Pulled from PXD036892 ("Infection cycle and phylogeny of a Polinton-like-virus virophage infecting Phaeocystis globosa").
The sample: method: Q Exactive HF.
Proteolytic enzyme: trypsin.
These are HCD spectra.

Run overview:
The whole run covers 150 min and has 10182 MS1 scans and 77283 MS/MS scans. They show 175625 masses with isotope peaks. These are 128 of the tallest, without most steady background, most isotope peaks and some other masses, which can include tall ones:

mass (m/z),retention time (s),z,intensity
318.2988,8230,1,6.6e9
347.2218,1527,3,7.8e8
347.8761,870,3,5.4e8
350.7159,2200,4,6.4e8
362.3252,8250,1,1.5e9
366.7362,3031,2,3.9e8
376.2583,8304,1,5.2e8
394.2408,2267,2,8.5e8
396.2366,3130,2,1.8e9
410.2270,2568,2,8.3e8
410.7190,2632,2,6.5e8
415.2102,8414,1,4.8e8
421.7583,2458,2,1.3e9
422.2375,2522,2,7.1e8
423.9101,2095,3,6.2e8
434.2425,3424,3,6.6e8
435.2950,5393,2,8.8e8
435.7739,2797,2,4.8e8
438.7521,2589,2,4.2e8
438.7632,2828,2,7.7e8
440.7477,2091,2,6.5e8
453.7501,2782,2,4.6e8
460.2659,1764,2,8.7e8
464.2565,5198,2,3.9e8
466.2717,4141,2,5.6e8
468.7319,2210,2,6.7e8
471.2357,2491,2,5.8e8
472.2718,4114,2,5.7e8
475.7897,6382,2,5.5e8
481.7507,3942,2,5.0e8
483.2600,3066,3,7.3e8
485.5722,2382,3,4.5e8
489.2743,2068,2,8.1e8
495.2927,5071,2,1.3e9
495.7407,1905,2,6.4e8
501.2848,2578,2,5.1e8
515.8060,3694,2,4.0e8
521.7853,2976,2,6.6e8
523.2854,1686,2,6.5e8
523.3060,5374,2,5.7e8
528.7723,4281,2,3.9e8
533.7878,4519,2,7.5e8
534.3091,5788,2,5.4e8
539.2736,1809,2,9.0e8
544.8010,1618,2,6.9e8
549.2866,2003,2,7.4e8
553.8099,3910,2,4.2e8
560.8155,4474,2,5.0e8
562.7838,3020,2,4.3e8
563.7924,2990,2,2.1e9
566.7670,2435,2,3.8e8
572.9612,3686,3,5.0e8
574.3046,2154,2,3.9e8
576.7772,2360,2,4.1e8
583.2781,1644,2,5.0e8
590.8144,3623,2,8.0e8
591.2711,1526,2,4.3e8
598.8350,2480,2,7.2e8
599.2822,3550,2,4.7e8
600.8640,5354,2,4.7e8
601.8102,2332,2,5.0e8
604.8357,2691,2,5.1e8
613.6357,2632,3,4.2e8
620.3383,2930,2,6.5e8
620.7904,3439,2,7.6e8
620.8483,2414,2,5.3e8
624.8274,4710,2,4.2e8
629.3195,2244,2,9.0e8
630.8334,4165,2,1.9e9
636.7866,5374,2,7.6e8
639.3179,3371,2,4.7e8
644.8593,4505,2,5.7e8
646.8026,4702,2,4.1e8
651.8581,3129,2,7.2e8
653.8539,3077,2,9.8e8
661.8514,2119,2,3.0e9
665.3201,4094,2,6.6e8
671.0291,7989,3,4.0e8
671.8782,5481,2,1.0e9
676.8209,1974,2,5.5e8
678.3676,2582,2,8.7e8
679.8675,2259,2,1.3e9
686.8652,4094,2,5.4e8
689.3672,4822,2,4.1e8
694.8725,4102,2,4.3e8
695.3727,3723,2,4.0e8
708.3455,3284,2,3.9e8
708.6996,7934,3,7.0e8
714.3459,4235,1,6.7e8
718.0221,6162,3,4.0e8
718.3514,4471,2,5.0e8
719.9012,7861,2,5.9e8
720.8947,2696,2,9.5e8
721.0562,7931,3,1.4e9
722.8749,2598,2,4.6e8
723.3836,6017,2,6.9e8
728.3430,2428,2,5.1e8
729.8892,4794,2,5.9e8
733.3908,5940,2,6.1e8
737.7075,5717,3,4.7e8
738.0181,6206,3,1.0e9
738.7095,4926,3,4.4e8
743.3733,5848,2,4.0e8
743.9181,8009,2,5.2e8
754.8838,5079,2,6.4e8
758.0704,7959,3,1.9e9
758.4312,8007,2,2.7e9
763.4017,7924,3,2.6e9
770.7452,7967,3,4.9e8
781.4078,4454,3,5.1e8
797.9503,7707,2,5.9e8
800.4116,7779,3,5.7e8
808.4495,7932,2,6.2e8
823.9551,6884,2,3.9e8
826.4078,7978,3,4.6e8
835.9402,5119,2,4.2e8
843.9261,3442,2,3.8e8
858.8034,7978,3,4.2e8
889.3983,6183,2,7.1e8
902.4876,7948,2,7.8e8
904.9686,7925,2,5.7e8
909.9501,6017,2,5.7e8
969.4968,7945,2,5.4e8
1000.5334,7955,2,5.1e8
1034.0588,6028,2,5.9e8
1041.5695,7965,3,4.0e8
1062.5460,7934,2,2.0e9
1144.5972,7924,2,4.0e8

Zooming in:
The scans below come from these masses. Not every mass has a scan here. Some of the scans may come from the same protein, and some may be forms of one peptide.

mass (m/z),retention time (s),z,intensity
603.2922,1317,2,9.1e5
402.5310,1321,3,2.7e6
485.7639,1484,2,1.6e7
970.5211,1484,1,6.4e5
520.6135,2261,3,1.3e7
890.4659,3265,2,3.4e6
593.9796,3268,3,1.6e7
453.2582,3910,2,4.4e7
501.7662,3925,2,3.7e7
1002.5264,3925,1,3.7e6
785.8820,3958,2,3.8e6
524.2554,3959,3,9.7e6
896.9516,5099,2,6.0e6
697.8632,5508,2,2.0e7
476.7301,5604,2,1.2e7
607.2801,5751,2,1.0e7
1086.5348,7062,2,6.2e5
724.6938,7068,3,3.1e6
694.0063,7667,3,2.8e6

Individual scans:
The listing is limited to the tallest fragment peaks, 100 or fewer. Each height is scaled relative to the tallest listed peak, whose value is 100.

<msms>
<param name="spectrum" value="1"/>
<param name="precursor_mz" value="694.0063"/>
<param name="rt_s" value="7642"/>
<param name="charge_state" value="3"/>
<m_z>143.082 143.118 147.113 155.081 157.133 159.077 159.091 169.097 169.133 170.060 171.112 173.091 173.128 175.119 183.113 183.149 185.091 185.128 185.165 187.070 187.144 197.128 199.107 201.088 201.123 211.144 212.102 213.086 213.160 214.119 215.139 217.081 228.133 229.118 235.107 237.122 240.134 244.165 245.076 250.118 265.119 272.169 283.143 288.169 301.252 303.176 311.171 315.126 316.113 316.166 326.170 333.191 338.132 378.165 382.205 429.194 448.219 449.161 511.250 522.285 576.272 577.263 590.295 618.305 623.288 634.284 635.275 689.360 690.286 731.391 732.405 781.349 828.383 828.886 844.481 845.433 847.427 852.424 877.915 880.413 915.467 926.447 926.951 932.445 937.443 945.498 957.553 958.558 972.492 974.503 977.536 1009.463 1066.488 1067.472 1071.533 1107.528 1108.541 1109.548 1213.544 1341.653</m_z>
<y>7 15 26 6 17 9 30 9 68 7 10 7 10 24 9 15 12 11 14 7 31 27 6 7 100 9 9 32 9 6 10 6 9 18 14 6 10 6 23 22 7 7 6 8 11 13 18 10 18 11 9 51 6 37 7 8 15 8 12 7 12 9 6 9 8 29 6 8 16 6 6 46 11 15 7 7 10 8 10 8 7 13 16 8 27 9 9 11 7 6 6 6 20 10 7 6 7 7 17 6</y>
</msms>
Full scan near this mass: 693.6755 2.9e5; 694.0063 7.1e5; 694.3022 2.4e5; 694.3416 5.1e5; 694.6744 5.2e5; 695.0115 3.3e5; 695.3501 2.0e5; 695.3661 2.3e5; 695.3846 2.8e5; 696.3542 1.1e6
Top hit: DLPVNAEKFEGVFGEDWK
Match probability: 99%
Ion assignments:
mz,ion
147.113,y1
333.191,y2
448.219,y3
577.263,y4
634.284,y5
781.349,y6
880.413,y7
937.443,y8
1066.488,y9
1213.544,y10
1341.653,y11
828.383,y14^2
877.915,y15^2
926.447,y16^2
229.118,b2
326.170,b3
316.166,y2-NH3
201.123,a2
311.171,internal PVN
382.205,internal PVNA
511.250,internal PVNAE
159.091,W immonium
828.886,y14^2 isotope
926.951,y16^2 isotope

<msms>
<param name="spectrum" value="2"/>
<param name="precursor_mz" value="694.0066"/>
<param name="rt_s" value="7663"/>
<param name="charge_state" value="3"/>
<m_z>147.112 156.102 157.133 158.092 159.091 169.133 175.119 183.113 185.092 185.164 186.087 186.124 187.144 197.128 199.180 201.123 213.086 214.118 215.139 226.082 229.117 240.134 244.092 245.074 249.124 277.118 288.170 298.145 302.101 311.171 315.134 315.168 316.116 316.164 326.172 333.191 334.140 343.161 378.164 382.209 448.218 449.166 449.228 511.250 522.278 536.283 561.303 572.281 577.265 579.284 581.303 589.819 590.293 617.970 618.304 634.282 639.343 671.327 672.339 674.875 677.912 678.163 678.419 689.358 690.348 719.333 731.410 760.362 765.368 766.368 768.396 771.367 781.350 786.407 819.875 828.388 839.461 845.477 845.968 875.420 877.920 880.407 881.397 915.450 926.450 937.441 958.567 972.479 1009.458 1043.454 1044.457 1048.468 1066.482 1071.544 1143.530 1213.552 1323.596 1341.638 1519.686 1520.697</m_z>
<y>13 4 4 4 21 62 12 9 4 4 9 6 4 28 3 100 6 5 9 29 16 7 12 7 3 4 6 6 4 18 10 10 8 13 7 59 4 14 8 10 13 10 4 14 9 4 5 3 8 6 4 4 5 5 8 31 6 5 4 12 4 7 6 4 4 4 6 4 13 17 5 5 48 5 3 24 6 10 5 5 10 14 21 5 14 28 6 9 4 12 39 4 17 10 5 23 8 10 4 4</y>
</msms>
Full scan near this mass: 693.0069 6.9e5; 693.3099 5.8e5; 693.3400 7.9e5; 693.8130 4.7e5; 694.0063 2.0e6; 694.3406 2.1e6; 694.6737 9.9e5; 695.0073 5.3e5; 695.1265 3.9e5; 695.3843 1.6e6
The same precursor as scan 1 and at about the same time. The peaks in common include that scan's y6, y8, y9, y10, y11, y14^2, y15^2 and y16^2.
Top hit: DLPVNAEKFEGVFGEDWK
Match probability: 99%
Ion assignments:
mz,ion
147.112,y1
333.191,y2
448.218,y3
577.265,y4
634.282,y5
781.350,y6
937.441,y8
1066.482,y9
1213.552,y10
1341.638,y11
671.327,y11^2
771.367,y13^2
828.388,y14^2
877.920,y15^2
926.450,y16^2
617.970,y16^3
229.117,b2
326.172,b3
572.281,b10^2
316.164,y2-NH3
1048.468,y9-H2O
819.875,y14-NH3^2
201.123,a2
158.092,internal NA-CO
169.133,internal PV-CO
186.087,internal NA
186.124,internal VN-CO
197.128,internal PV
214.118,internal VN
245.074,internal ED
249.124,internal FE-CO
277.118,internal FE
311.171,internal PVN
334.140,internal FEG
382.209,internal PVNA
449.166,internal FGED
511.250,internal PVNAE
639.343,internal PVNAEK
159.091,W immonium
618.304,y16^3 isotope

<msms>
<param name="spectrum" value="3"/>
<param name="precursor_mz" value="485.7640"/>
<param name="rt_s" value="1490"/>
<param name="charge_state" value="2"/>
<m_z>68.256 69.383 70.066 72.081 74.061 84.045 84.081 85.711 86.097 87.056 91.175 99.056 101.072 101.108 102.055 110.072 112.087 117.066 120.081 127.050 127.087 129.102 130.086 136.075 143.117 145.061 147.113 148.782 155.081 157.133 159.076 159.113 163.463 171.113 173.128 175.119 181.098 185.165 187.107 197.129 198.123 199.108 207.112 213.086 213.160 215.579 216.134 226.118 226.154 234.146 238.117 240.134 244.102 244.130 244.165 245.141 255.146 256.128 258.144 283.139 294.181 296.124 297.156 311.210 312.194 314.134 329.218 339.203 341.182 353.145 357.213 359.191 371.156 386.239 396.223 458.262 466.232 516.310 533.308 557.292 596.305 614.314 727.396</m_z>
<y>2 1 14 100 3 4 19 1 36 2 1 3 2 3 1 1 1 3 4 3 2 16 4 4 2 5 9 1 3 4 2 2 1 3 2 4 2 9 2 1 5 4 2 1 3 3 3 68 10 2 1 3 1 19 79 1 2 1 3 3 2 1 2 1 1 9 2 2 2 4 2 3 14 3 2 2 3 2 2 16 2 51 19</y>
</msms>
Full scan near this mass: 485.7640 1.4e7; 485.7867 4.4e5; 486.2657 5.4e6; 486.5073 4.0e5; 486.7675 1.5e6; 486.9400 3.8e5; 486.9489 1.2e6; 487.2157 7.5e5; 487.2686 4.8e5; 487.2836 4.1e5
Top hit: GSVLGPTDPK
Match probability: 99%
Ion assignments:
mz,ion
147.113,y1
244.165,y2
359.191,y3
557.292,y5
614.314,y6
727.396,y7
145.061,b2
244.130,b3
357.213,b4
129.102,y1-H2O
130.086,y1-NH3
226.154,y2-H2O
341.182,y3-H2O
596.305,y6-H2O
127.050,b2-H2O
226.118,b3-H2O
339.203,b4-H2O
396.223,b5-H2O
117.066,a2
216.134,a3
329.218,a4
127.087,internal GP-CO
143.117,internal LG-CO
155.081,internal GP
159.113,internal SV-CO
171.113,internal LG
181.098,internal PT-H2O
185.165,internal VL-CO
187.107,internal SV
199.108,internal PT
213.086,internal DP
213.160,internal VL
238.117,internal GPT-H2O
256.128,internal GPT
296.124,internal PTD-H2O
314.134,internal PTD
371.156,internal GPTD
70.066,P immonium
72.081,V immonium
74.061,T immonium
84.081,K-NH3 immonium
86.097,L/I immonium
101.108,K immonium

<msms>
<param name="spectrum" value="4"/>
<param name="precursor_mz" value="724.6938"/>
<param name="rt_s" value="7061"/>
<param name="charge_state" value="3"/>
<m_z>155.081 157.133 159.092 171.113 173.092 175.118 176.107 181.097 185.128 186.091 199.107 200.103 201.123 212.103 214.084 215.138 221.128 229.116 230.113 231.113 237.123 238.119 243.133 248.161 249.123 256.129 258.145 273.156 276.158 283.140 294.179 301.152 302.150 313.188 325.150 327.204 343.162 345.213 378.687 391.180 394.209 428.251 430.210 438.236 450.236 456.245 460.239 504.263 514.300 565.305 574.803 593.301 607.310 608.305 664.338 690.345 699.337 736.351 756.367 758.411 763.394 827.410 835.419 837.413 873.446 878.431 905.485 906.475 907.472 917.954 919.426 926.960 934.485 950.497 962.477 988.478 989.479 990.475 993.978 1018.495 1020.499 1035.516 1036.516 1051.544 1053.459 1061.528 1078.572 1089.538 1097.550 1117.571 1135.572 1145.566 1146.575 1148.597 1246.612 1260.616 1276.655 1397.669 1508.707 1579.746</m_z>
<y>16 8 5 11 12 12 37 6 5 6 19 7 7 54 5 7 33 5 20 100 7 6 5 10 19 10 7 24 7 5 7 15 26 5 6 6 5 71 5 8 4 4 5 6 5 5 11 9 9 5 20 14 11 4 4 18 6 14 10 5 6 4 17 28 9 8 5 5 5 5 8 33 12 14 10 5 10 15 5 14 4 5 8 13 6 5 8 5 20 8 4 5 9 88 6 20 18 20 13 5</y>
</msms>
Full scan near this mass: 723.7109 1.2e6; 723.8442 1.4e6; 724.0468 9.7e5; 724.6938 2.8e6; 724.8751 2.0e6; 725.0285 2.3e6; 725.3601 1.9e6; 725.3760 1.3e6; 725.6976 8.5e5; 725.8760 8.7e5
Top hit: FTAPGTSIHYYVVEFDPTK
Match probability: 99%
Ion assignments:
mz,ion
248.161,y2
345.213,y3
460.239,y4
607.310,y5
736.351,y6
835.419,y7
934.485,y8
1097.550,y9
1260.616,y10
1397.669,y11
699.337,y11^2
878.431,y15^2
926.960,y16^2
962.477,y17^2
249.123,b2
327.204,y3-H2O
917.954,y16-H2O^2
231.113,b2-H2O
302.150,b3-H2O
221.128,a2
238.119,internal PGT-H2O
256.129,internal PGT
343.162,internal PGTS
456.245,internal PGTSI
593.301,internal PGTSIH

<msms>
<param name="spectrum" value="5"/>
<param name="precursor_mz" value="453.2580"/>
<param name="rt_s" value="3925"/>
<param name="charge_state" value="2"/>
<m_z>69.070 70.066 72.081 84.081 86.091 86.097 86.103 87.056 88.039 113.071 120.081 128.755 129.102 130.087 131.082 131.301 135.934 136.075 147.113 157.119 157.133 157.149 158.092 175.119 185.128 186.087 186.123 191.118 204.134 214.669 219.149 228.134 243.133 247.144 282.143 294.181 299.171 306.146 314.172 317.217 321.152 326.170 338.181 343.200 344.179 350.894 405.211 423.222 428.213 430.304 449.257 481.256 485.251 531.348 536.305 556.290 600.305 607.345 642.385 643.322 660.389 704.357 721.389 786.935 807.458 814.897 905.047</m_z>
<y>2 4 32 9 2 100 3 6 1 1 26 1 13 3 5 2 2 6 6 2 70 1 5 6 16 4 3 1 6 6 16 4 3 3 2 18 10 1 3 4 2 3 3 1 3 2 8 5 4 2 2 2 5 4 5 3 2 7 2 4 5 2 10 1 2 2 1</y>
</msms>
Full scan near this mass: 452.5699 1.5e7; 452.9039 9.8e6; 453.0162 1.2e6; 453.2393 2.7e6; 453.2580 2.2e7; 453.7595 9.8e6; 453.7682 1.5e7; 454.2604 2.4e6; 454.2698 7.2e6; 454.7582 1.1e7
Top hit: ALNALEFK
Match probability: 99%
Ion assignments:
mz,ion
147.113,y1
294.181,y2
423.222,y3
536.305,y4
607.345,y5
721.389,y6
185.128,b2
299.171,b3
129.102,y1-H2O
130.087,y1-NH3
405.211,y3-H2O
704.357,y6-NH3
282.143,b3-NH3
157.133,a2
158.092,internal NA-CO
186.087,internal NA
228.134,internal LN
243.133,internal LE
314.172,internal ALE
428.213,internal NALE
84.081,K-NH3 immonium
86.097,L/I immonium
87.056,N immonium
120.081,F immonium

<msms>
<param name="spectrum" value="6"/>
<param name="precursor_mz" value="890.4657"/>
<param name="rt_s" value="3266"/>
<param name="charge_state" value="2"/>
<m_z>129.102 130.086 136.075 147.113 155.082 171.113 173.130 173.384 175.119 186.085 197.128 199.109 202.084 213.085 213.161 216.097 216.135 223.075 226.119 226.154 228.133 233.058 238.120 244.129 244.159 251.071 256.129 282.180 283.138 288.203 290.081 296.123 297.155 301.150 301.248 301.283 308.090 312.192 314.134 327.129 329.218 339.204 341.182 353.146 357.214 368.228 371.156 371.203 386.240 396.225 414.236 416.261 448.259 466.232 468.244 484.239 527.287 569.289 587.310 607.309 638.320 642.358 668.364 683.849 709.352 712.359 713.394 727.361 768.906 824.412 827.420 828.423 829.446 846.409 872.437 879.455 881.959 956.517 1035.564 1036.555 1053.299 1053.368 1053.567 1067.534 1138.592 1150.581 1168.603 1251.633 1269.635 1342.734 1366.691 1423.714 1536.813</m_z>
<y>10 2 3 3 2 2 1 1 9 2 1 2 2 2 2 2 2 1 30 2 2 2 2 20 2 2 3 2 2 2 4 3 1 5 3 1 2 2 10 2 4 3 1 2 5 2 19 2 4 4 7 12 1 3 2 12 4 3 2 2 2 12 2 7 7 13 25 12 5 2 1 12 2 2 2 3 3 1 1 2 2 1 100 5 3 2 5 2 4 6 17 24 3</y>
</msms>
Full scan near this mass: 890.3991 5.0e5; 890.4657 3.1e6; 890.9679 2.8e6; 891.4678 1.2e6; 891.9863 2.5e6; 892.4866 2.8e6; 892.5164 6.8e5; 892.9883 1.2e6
Compared with scan 3, this peptide measures about 809.40 Da heavier. Shared peaks include that scan's b3 and b4. Shifted by that mass: scan 3's y1 to 956.517 (y9 here), y2 to 1053.567 (y10 here), y3 to 1168.603 (y11 here), y5 to 1366.691 (y13 here), y6 to 1423.714 (y14 here).
Top hit: GSVLGPTDPKDAPEGALR
Match probability: 99%
Ion assignments:
mz,ion
175.119,y1
288.203,y2
416.261,y4
642.358,y6
713.394,y7
828.423,y8
956.517,y9
1053.567,y10
527.287,y10^2
1168.603,y11
1269.635,y12
1366.691,y13
683.849,y13^2
1423.714,y14
712.359,y14^2
1536.813,y15
768.906,y15^2
244.129,b3
357.214,b4
414.236,b5
727.361,b8
824.412,b9
1067.534,b11
1035.564,y10-H2O
1036.555,y10-NH3
1150.581,y11-H2O
1251.633,y12-H2O
226.119,b3-H2O
339.204,b4-H2O
396.225,b5-H2O
709.352,b8-H2O
468.244,b10-NH3^2
216.135,a3
329.218,a4
386.240,a5
881.959,p-NH3^2
155.082,internal GP
171.113,internal LG
199.109,internal PT
213.085,internal DP
213.161,internal VL
226.154,internal PK
238.120,internal GPT-H2O
256.129,internal GPT
296.123,internal PTD-H2O
314.134,internal PTD
341.182,internal DPK
371.156,internal GPTD

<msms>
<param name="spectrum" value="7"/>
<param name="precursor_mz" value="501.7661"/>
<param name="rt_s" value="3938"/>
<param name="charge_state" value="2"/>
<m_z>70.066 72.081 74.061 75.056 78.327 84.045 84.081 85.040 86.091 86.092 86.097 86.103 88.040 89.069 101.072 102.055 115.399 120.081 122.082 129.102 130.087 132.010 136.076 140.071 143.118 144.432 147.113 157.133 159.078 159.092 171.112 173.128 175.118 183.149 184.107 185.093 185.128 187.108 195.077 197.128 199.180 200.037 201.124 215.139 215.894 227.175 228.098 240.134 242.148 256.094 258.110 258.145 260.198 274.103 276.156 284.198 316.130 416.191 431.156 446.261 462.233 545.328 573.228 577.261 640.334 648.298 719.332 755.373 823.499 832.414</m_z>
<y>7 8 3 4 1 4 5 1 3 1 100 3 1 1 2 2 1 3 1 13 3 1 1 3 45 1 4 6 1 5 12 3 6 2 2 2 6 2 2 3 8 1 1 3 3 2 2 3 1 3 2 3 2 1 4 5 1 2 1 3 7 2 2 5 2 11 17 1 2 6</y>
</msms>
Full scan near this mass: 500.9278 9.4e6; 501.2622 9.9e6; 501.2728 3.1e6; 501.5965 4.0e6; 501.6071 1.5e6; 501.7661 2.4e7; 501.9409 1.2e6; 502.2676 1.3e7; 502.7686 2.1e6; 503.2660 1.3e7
Top hit: GIIAADWEK
Match probability: 99%
Ion assignments:
mz,ion
147.113,y1
276.156,y2
462.233,y3
577.261,y4
648.298,y5
719.332,y6
832.414,y7
171.112,b2
284.198,b3
129.102,y1-H2O
130.087,y1-NH3
258.145,y2-H2O
143.118,a2
157.133,internal IA-CO
185.128,internal IA
199.180,internal II-CO
227.175,internal II
258.110,internal AAD
316.130,internal WE
431.156,internal DWE
84.045,E-H2O immonium
84.081,K-NH3 immonium
86.097,L/I immonium
88.040,D immonium
102.055,E immonium
159.092,W immonium

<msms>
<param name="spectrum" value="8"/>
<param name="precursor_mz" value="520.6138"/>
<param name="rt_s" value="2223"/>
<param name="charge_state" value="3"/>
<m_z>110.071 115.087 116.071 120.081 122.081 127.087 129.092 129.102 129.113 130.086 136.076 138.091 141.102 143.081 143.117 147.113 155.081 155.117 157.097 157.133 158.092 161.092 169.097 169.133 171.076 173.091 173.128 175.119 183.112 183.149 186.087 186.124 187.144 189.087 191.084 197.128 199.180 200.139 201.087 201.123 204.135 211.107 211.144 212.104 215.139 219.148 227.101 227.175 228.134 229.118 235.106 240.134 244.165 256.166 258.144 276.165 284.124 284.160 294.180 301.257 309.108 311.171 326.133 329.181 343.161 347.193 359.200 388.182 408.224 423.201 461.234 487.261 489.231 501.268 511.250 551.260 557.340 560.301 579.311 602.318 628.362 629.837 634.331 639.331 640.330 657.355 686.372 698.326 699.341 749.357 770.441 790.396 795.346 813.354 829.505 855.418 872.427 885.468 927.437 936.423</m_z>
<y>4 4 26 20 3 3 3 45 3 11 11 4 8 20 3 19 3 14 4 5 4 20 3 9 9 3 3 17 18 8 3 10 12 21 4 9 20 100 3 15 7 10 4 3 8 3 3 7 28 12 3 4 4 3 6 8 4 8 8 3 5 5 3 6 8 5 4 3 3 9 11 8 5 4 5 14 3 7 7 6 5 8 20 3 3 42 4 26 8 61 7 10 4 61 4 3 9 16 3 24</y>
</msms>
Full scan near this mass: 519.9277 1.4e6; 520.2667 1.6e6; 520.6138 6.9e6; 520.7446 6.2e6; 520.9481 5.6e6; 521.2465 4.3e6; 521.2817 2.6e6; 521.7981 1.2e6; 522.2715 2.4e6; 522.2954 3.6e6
Top hit: STLTSGKDLPVNAEK
Match probability: 99%
Ion assignments:
mz,ion
147.113,y1
347.193,y3
461.234,y4
560.301,y5
657.355,y6
329.181,y6^2
770.441,y7
885.468,y8
579.311,y11^2
629.837,y12^2
686.372,y13^2
189.087,b2
790.396,b8
129.102,y1-H2O
130.086,y1-NH3
258.144,y2-H2O
640.330,y6-NH3
171.076,b2-H2O
284.160,b3-H2O
634.331,b13-NH3^2
161.092,a2
311.171,internal PVN
388.182,internal SGKD
511.250,internal PVNAE

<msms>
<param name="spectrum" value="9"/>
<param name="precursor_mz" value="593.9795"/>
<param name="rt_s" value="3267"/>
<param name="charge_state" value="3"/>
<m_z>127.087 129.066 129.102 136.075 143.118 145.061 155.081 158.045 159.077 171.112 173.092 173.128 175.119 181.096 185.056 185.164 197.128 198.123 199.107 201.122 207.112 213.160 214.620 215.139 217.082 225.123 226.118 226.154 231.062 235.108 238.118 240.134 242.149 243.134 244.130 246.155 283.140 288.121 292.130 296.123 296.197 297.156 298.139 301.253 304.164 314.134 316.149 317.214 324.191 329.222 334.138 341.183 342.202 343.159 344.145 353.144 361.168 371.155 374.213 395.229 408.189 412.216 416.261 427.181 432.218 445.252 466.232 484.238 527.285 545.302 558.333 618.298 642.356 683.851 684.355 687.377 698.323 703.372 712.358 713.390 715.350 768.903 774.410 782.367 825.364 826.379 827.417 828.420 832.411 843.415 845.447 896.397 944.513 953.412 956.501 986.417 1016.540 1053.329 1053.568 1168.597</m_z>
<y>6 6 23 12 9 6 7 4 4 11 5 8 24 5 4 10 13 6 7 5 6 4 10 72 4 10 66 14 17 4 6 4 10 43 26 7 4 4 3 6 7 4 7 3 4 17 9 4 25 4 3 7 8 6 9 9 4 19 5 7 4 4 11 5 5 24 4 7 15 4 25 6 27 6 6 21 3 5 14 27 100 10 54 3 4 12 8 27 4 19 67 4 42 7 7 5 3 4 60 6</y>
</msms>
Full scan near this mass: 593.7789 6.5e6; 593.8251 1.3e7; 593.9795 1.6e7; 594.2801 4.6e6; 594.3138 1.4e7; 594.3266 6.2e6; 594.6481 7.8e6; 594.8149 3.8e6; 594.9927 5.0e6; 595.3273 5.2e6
Same neutral mass as scan 6, in a different charge state and at about the same time. Shared peaks include that scan's y7, y8, y10, y10^2, y11, y13^2, y14^2 and y15^2.
Top hit: GSVLGPTDPKDAPEGALR
Match probability: 99%
Ion assignments:
mz,ion
175.119,y1
416.261,y4
545.302,y5
642.356,y6
713.390,y7
828.420,y8
1053.568,y10
527.285,y10^2
1168.597,y11
683.851,y13^2
712.358,y14^2
768.903,y15^2
145.061,b2
244.130,b3
226.118,b3-H2O
242.149,internal GAL
296.123,internal PTD-H2O
298.139,internal APE
314.134,internal PTD
341.183,internal DPK
371.155,internal GPTD
412.216,internal PKDA
684.355,y13^2 isotope
Further peaks fit a co-eluting peptide: EIVASEIAQAR, charge 2, m/z 593.83; its peaks: b2 243.134, y2 246.155, b3 342.202, y3 374.213, y4 445.252, y5 558.333, y6 687.377, y7 774.410, y8 845.447, y9 944.513

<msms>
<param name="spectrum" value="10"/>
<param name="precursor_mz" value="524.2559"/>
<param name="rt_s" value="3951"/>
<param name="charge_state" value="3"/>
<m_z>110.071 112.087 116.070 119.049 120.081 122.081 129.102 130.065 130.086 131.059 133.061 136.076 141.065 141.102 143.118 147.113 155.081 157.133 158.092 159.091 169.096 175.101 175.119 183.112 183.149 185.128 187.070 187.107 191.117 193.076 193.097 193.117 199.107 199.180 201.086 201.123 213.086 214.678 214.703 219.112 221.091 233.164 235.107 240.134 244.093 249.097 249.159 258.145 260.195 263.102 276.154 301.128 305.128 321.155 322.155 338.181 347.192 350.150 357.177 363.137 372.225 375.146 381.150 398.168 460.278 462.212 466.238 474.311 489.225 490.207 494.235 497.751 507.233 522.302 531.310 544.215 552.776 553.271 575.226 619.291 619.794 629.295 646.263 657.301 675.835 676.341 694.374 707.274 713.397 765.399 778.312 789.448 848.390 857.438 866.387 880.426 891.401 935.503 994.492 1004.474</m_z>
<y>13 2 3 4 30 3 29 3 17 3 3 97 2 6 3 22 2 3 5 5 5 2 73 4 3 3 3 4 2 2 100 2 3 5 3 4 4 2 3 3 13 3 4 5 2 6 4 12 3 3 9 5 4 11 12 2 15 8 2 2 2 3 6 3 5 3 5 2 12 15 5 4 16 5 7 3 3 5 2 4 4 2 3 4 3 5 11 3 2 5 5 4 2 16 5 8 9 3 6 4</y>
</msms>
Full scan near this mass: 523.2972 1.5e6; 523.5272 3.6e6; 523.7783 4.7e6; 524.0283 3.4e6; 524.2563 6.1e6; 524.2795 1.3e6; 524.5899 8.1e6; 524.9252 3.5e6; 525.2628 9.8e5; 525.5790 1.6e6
Top hit: GYIDQHYYAIAEK
Match probability: 99%
Ion assignments:
mz,ion
147.113,y1
276.154,y2
347.192,y3
460.278,y4
531.310,y5
694.374,y6
857.438,y7
994.492,y8
497.751,y8^2
619.291,y10^2
675.835,y11^2
221.091,b2
129.102,y1-H2O
130.086,y1-NH3
258.145,y2-H2O
552.776,y9-H2O^2
553.271,y9-NH3^2
193.097,a2
157.133,internal AI-CO
185.128,internal AI
201.086,internal AE
235.107,internal YA
244.093,internal DQ
301.128,internal HY
357.177,internal IDQ
381.150,internal DQH
398.168,internal YYA
494.235,internal IDQH
544.215,internal DQHY
110.071,H immonium
136.076,Y immonium
619.794,y10^2 isotope
676.341,y11^2 isotope

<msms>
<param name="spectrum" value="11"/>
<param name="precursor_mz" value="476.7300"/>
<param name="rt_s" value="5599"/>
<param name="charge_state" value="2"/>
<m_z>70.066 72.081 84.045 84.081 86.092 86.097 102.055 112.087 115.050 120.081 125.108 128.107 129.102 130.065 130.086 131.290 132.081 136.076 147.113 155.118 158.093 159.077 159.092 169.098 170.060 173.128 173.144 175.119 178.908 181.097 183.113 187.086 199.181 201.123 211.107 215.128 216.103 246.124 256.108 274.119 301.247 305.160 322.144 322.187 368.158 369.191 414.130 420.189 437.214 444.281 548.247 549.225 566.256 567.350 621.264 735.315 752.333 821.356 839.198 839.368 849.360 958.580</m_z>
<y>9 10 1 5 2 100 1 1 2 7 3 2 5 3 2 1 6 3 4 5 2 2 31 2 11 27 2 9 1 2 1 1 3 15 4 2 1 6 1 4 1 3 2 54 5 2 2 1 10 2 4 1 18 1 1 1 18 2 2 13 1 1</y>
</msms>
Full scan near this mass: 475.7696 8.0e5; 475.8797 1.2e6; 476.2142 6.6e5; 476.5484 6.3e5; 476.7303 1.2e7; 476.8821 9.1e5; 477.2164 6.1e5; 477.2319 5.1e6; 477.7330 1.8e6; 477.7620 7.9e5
Top hit: LSWEDFR
Match probability: 99%
Ion assignments:
mz,ion
175.119,y1
322.187,y2
437.214,y3
566.256,y4
752.333,y5
839.368,y6
420.189,y6^2
201.123,b2
158.093,y1-NH3
305.160,y2-NH3
548.247,y4-H2O
549.225,y4-NH3
735.315,y5-NH3
368.158,y5-NH3^2
821.356,y6-H2O
183.113,b2-H2O
369.191,b3-H2O
173.128,a2
246.124,internal SW-CO
256.108,internal SW-H2O
274.119,internal SW
84.045,E-H2O immonium
86.097,L/I immonium
102.055,E immonium
112.087,R-NH3 immonium
120.081,F immonium
159.092,W immonium

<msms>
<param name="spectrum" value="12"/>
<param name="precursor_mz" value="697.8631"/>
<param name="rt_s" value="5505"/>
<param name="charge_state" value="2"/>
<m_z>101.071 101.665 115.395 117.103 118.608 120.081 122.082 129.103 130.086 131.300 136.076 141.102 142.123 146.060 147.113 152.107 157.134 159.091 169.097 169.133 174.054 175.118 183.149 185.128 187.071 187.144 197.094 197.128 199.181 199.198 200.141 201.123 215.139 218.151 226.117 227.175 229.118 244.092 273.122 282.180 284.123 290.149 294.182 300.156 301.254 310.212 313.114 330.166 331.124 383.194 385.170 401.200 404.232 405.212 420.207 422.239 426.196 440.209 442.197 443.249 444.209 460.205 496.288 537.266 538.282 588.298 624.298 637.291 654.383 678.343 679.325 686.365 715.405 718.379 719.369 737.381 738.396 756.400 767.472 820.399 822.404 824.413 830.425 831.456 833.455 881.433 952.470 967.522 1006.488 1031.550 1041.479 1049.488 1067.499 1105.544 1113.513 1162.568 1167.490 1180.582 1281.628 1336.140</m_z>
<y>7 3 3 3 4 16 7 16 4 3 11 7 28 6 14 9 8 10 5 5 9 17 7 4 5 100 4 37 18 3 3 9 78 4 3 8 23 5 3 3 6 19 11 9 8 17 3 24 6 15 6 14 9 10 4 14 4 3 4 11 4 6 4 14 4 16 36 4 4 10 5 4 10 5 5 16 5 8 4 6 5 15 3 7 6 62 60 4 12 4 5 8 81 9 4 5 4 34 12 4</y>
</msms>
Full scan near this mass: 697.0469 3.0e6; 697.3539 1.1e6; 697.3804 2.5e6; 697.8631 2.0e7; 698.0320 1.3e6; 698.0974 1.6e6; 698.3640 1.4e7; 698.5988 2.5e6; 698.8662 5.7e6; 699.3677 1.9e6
Top hit: unidentified

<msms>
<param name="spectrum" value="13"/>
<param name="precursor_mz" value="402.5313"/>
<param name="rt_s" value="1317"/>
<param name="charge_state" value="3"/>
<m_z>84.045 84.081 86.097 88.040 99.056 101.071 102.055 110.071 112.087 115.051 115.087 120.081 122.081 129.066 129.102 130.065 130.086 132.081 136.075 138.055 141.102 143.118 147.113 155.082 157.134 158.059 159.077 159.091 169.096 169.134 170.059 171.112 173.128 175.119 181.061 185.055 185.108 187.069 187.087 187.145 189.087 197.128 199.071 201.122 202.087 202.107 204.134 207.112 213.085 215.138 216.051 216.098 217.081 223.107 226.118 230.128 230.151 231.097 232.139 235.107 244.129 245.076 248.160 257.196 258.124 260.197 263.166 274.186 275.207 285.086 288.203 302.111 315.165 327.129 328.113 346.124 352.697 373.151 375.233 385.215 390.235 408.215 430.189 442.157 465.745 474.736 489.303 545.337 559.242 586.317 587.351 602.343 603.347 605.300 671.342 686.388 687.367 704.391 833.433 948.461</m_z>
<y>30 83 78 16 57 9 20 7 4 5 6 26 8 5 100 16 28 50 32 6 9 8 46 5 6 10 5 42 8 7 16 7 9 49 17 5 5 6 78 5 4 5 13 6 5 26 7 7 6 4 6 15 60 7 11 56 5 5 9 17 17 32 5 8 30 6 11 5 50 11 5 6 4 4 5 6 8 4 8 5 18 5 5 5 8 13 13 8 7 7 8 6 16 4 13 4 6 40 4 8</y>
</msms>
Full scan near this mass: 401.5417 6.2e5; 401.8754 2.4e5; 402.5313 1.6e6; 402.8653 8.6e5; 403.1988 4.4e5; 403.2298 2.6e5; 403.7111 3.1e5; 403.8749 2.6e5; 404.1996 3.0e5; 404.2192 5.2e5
Top hit: AWDETNVDKK
Match probability: 99%
Ion assignments:
mz,ion
147.113,y1
275.207,y2
390.235,y3
489.303,y4
603.347,y5
704.391,y6
352.697,y6^2
833.433,y7
948.461,y8
474.736,y8^2
258.124,b2
373.151,b3
129.102,y1-H2O
130.086,y1-NH3
257.196,y2-H2O
586.317,y5-NH3
686.388,y6-H2O
687.367,y6-NH3
408.215,y7-H2O^2
230.128,a2
315.165,internal TNV
328.113,internal DET-H2O
346.124,internal DET
84.045,E-H2O immonium
84.081,K-NH3 immonium
88.040,D immonium
102.055,E immonium
159.091,W immonium

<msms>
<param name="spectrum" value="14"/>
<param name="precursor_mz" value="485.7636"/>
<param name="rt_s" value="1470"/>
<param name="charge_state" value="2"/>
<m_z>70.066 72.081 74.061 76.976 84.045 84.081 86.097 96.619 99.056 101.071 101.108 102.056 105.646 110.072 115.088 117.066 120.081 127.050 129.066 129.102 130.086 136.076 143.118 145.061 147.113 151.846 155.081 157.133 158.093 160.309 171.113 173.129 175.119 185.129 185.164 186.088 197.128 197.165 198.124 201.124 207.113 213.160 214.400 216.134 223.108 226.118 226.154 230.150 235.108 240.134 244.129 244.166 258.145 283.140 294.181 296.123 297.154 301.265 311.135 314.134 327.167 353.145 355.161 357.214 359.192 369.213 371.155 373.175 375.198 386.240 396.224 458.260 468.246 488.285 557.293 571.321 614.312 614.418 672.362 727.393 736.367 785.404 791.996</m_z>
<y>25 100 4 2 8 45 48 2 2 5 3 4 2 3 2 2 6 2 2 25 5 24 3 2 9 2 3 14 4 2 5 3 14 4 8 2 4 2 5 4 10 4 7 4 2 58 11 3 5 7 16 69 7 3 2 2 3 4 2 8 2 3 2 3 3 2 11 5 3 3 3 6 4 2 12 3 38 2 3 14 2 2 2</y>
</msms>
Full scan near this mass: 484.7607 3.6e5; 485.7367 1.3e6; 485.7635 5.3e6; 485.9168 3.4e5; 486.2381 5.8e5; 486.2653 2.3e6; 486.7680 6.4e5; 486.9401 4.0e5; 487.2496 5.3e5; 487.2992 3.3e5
Same precursor as scan 3 and at about the same time. Shared peaks include that scan's b3, b4, y1, y2, y3, y5, y6 and y7.
Top hit: GSVLGPTDPK
Match probability: 99%
Ion assignments:
mz,ion
147.113,y1
244.166,y2
359.192,y3
557.293,y5
614.312,y6
727.393,y7
145.061,b2
244.129,b3
357.214,b4
129.102,y1-H2O
130.086,y1-NH3
226.154,y2-H2O
127.050,b2-H2O
226.118,b3-H2O
396.224,b5-H2O
117.066,a2
216.134,a3
143.118,internal LG-CO
155.081,internal GP
171.113,internal LG
185.164,internal VL-CO
213.160,internal VL
296.123,internal PTD-H2O
314.134,internal PTD
369.213,internal LGPT
371.155,internal GPTD
70.066,P immonium
72.081,V immonium
74.061,T immonium
84.081,K-NH3 immonium
86.097,L/I immonium
101.108,K immonium

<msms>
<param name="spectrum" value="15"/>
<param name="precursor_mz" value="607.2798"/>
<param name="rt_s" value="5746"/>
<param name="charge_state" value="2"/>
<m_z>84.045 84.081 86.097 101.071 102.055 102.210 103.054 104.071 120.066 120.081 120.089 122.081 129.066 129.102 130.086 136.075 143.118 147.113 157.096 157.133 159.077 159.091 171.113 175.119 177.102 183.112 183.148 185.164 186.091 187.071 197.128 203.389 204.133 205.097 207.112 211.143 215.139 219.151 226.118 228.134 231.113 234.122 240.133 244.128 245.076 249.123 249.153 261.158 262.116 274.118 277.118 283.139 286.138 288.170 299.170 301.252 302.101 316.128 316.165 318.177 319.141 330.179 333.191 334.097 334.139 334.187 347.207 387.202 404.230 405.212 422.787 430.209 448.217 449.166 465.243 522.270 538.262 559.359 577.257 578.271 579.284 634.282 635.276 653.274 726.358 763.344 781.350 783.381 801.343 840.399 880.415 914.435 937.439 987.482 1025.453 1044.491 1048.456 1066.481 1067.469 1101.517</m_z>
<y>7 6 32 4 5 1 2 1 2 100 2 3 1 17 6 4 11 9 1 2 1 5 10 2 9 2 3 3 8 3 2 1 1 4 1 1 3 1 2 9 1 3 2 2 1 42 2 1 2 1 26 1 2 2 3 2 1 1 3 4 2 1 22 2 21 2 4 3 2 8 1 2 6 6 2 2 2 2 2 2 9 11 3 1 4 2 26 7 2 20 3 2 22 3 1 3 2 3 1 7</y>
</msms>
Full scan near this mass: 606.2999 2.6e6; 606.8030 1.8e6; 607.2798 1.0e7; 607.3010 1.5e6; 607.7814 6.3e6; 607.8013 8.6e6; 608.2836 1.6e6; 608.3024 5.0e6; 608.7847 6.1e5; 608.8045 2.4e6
Relative to scan 1, this peptide measures about 866.45 Da lighter. Recurring here: scan 1's y2, y3, y4, y5, y6, y7, y8 and y9.
Top hit: FEGVFGEDWK
Match probability: 99%
Ion assignments:
mz,ion
147.113,y1
333.191,y2
448.217,y3
577.257,y4
634.282,y5
781.350,y6
880.415,y7
937.439,y8
1066.481,y9
277.118,b2
334.139,b3
129.102,y1-H2O
130.086,y1-NH3
316.165,y2-NH3
430.209,y3-H2O
763.344,y6-H2O
316.128,b3-H2O
249.123,a2
157.096,internal GV
159.077,internal EG-CO
177.102,internal FG-CO
187.071,internal EG
205.097,internal FG
245.076,internal ED
286.138,internal EGV
449.166,internal FGED
84.045,E-H2O immonium
84.081,K-NH3 immonium
102.055,E immonium
120.081,F immonium
159.091,W immonium

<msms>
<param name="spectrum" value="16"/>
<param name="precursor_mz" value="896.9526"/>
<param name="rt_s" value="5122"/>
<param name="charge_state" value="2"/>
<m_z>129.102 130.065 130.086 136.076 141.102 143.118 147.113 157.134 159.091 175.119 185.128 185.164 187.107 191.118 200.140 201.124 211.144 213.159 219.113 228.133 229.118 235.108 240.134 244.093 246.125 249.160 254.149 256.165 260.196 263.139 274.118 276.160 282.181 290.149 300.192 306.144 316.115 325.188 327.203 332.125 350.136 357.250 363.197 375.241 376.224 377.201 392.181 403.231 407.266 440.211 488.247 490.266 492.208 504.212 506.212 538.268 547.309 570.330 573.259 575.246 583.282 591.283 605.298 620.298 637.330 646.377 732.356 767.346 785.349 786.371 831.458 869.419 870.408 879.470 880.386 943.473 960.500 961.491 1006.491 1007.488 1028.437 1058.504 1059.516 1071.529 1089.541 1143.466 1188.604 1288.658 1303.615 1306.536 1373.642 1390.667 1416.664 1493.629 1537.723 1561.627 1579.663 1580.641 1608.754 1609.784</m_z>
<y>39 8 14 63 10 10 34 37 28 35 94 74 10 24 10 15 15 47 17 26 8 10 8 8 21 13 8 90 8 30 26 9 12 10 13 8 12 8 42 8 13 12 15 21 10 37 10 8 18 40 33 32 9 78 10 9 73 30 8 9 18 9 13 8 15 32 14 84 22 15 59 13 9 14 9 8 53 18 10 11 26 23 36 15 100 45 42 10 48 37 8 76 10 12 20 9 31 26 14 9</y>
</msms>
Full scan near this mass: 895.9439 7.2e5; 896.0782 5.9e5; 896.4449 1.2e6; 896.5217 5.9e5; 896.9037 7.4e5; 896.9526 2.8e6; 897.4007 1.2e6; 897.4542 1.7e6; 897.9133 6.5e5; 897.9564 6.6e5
Top hit: IAAFSDVEEGQVGLTEK
Match probability: 99%
Ion assignments:
mz,ion
147.113,y1
377.201,y3
547.309,y5
646.377,y6
831.458,y8
960.500,y9
1089.541,y10
1188.604,y11
1390.667,y13
1537.723,y14
185.128,b2
256.165,b3
403.231,b4
490.266,b5
605.298,b6
1303.615,b13
129.102,y1-H2O
130.086,y1-NH3
943.473,y9-NH3
1071.529,y10-H2O
1373.642,y13-NH3
157.134,a2
375.241,a4
290.149,internal AAF
306.144,internal AFS
316.115,internal EEG
332.125,internal FSD-H2O
350.136,internal FSD

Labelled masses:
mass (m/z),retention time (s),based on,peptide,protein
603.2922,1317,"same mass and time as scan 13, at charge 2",AWDETNVDKK,Nucleoside-diphosphate kinase (A0A7S0EJZ2)
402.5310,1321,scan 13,AWDETNVDKK,Nucleoside-diphosphate kinase (A0A7S0EJZ2)
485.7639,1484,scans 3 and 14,GSVLGPTDPK,Nucleoside-diphosphate kinase (A0A7S0EJZ2)
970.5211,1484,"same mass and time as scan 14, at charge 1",GSVLGPTDPK,Nucleoside-diphosphate kinase (A0A7S0EJZ2)
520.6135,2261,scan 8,STLTSGKDLPVNAEK,Nucleoside-diphosphate kinase (A0A7S0EJZ2)
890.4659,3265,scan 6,GSVLGPTDPKDAPEGALR,Nucleoside-diphosphate kinase (A0A7S0EJZ2)
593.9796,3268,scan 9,GSVLGPTDPKDAPEGALR,Nucleoside-diphosphate kinase (A0A7S0EJZ2)
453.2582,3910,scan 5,ALNALEFK,Nucleoside-diphosphate kinase (A0A7S0EJZ2)
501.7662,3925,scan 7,GIIAADWEK,Nucleoside-diphosphate kinase (A0A7S0EJZ2)
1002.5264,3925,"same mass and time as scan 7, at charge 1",GIIAADWEK,Nucleoside-diphosphate kinase (A0A7S0EJZ2)
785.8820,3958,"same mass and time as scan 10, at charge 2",GYIDQHYYAIAEK,Nucleoside-diphosphate kinase (A0A7S0EJZ2)
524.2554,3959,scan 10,GYIDQHYYAIAEK,Nucleoside-diphosphate kinase (A0A7S0EJZ2)
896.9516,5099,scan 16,IAAFSDVEEGQVGLTEK,DJ-1/PfpI domain-containing protein (A0A7S0NBL2)
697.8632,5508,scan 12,not assigned,-
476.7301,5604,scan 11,LSWEDFR,Nucleoside-diphosphate kinase (A0A7S0EJZ2)
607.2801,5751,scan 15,FEGVFGEDWK,Nucleoside-diphosphate kinase (A0A7S0EJZ2)
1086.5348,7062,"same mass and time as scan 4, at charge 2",FTAPGTSIHYYVVEFDPTK,Nucleoside-diphosphate kinase (A0A7S0EJZ2)
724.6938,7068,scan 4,FTAPGTSIHYYVVEFDPTK,Nucleoside-diphosphate kinase (A0A7S0EJZ2)
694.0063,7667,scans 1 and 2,DLPVNAEKFEGVFGEDWK,Nucleoside-diphosphate kinase (A0A7S0EJZ2)

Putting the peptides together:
- Scans 1, 2, 3, 4, 5, 6, 7, 8, 9, 10, 11, 13, 14 and 15: 11 peptides of Nucleoside-diphosphate kinase (PANT1444_LOCUS9086, A0A7S0EJZ2, Phaeocystis antarctica). These scans cover residues 55-92, 100-107, 122-131 and 166-218 of its 320 residues.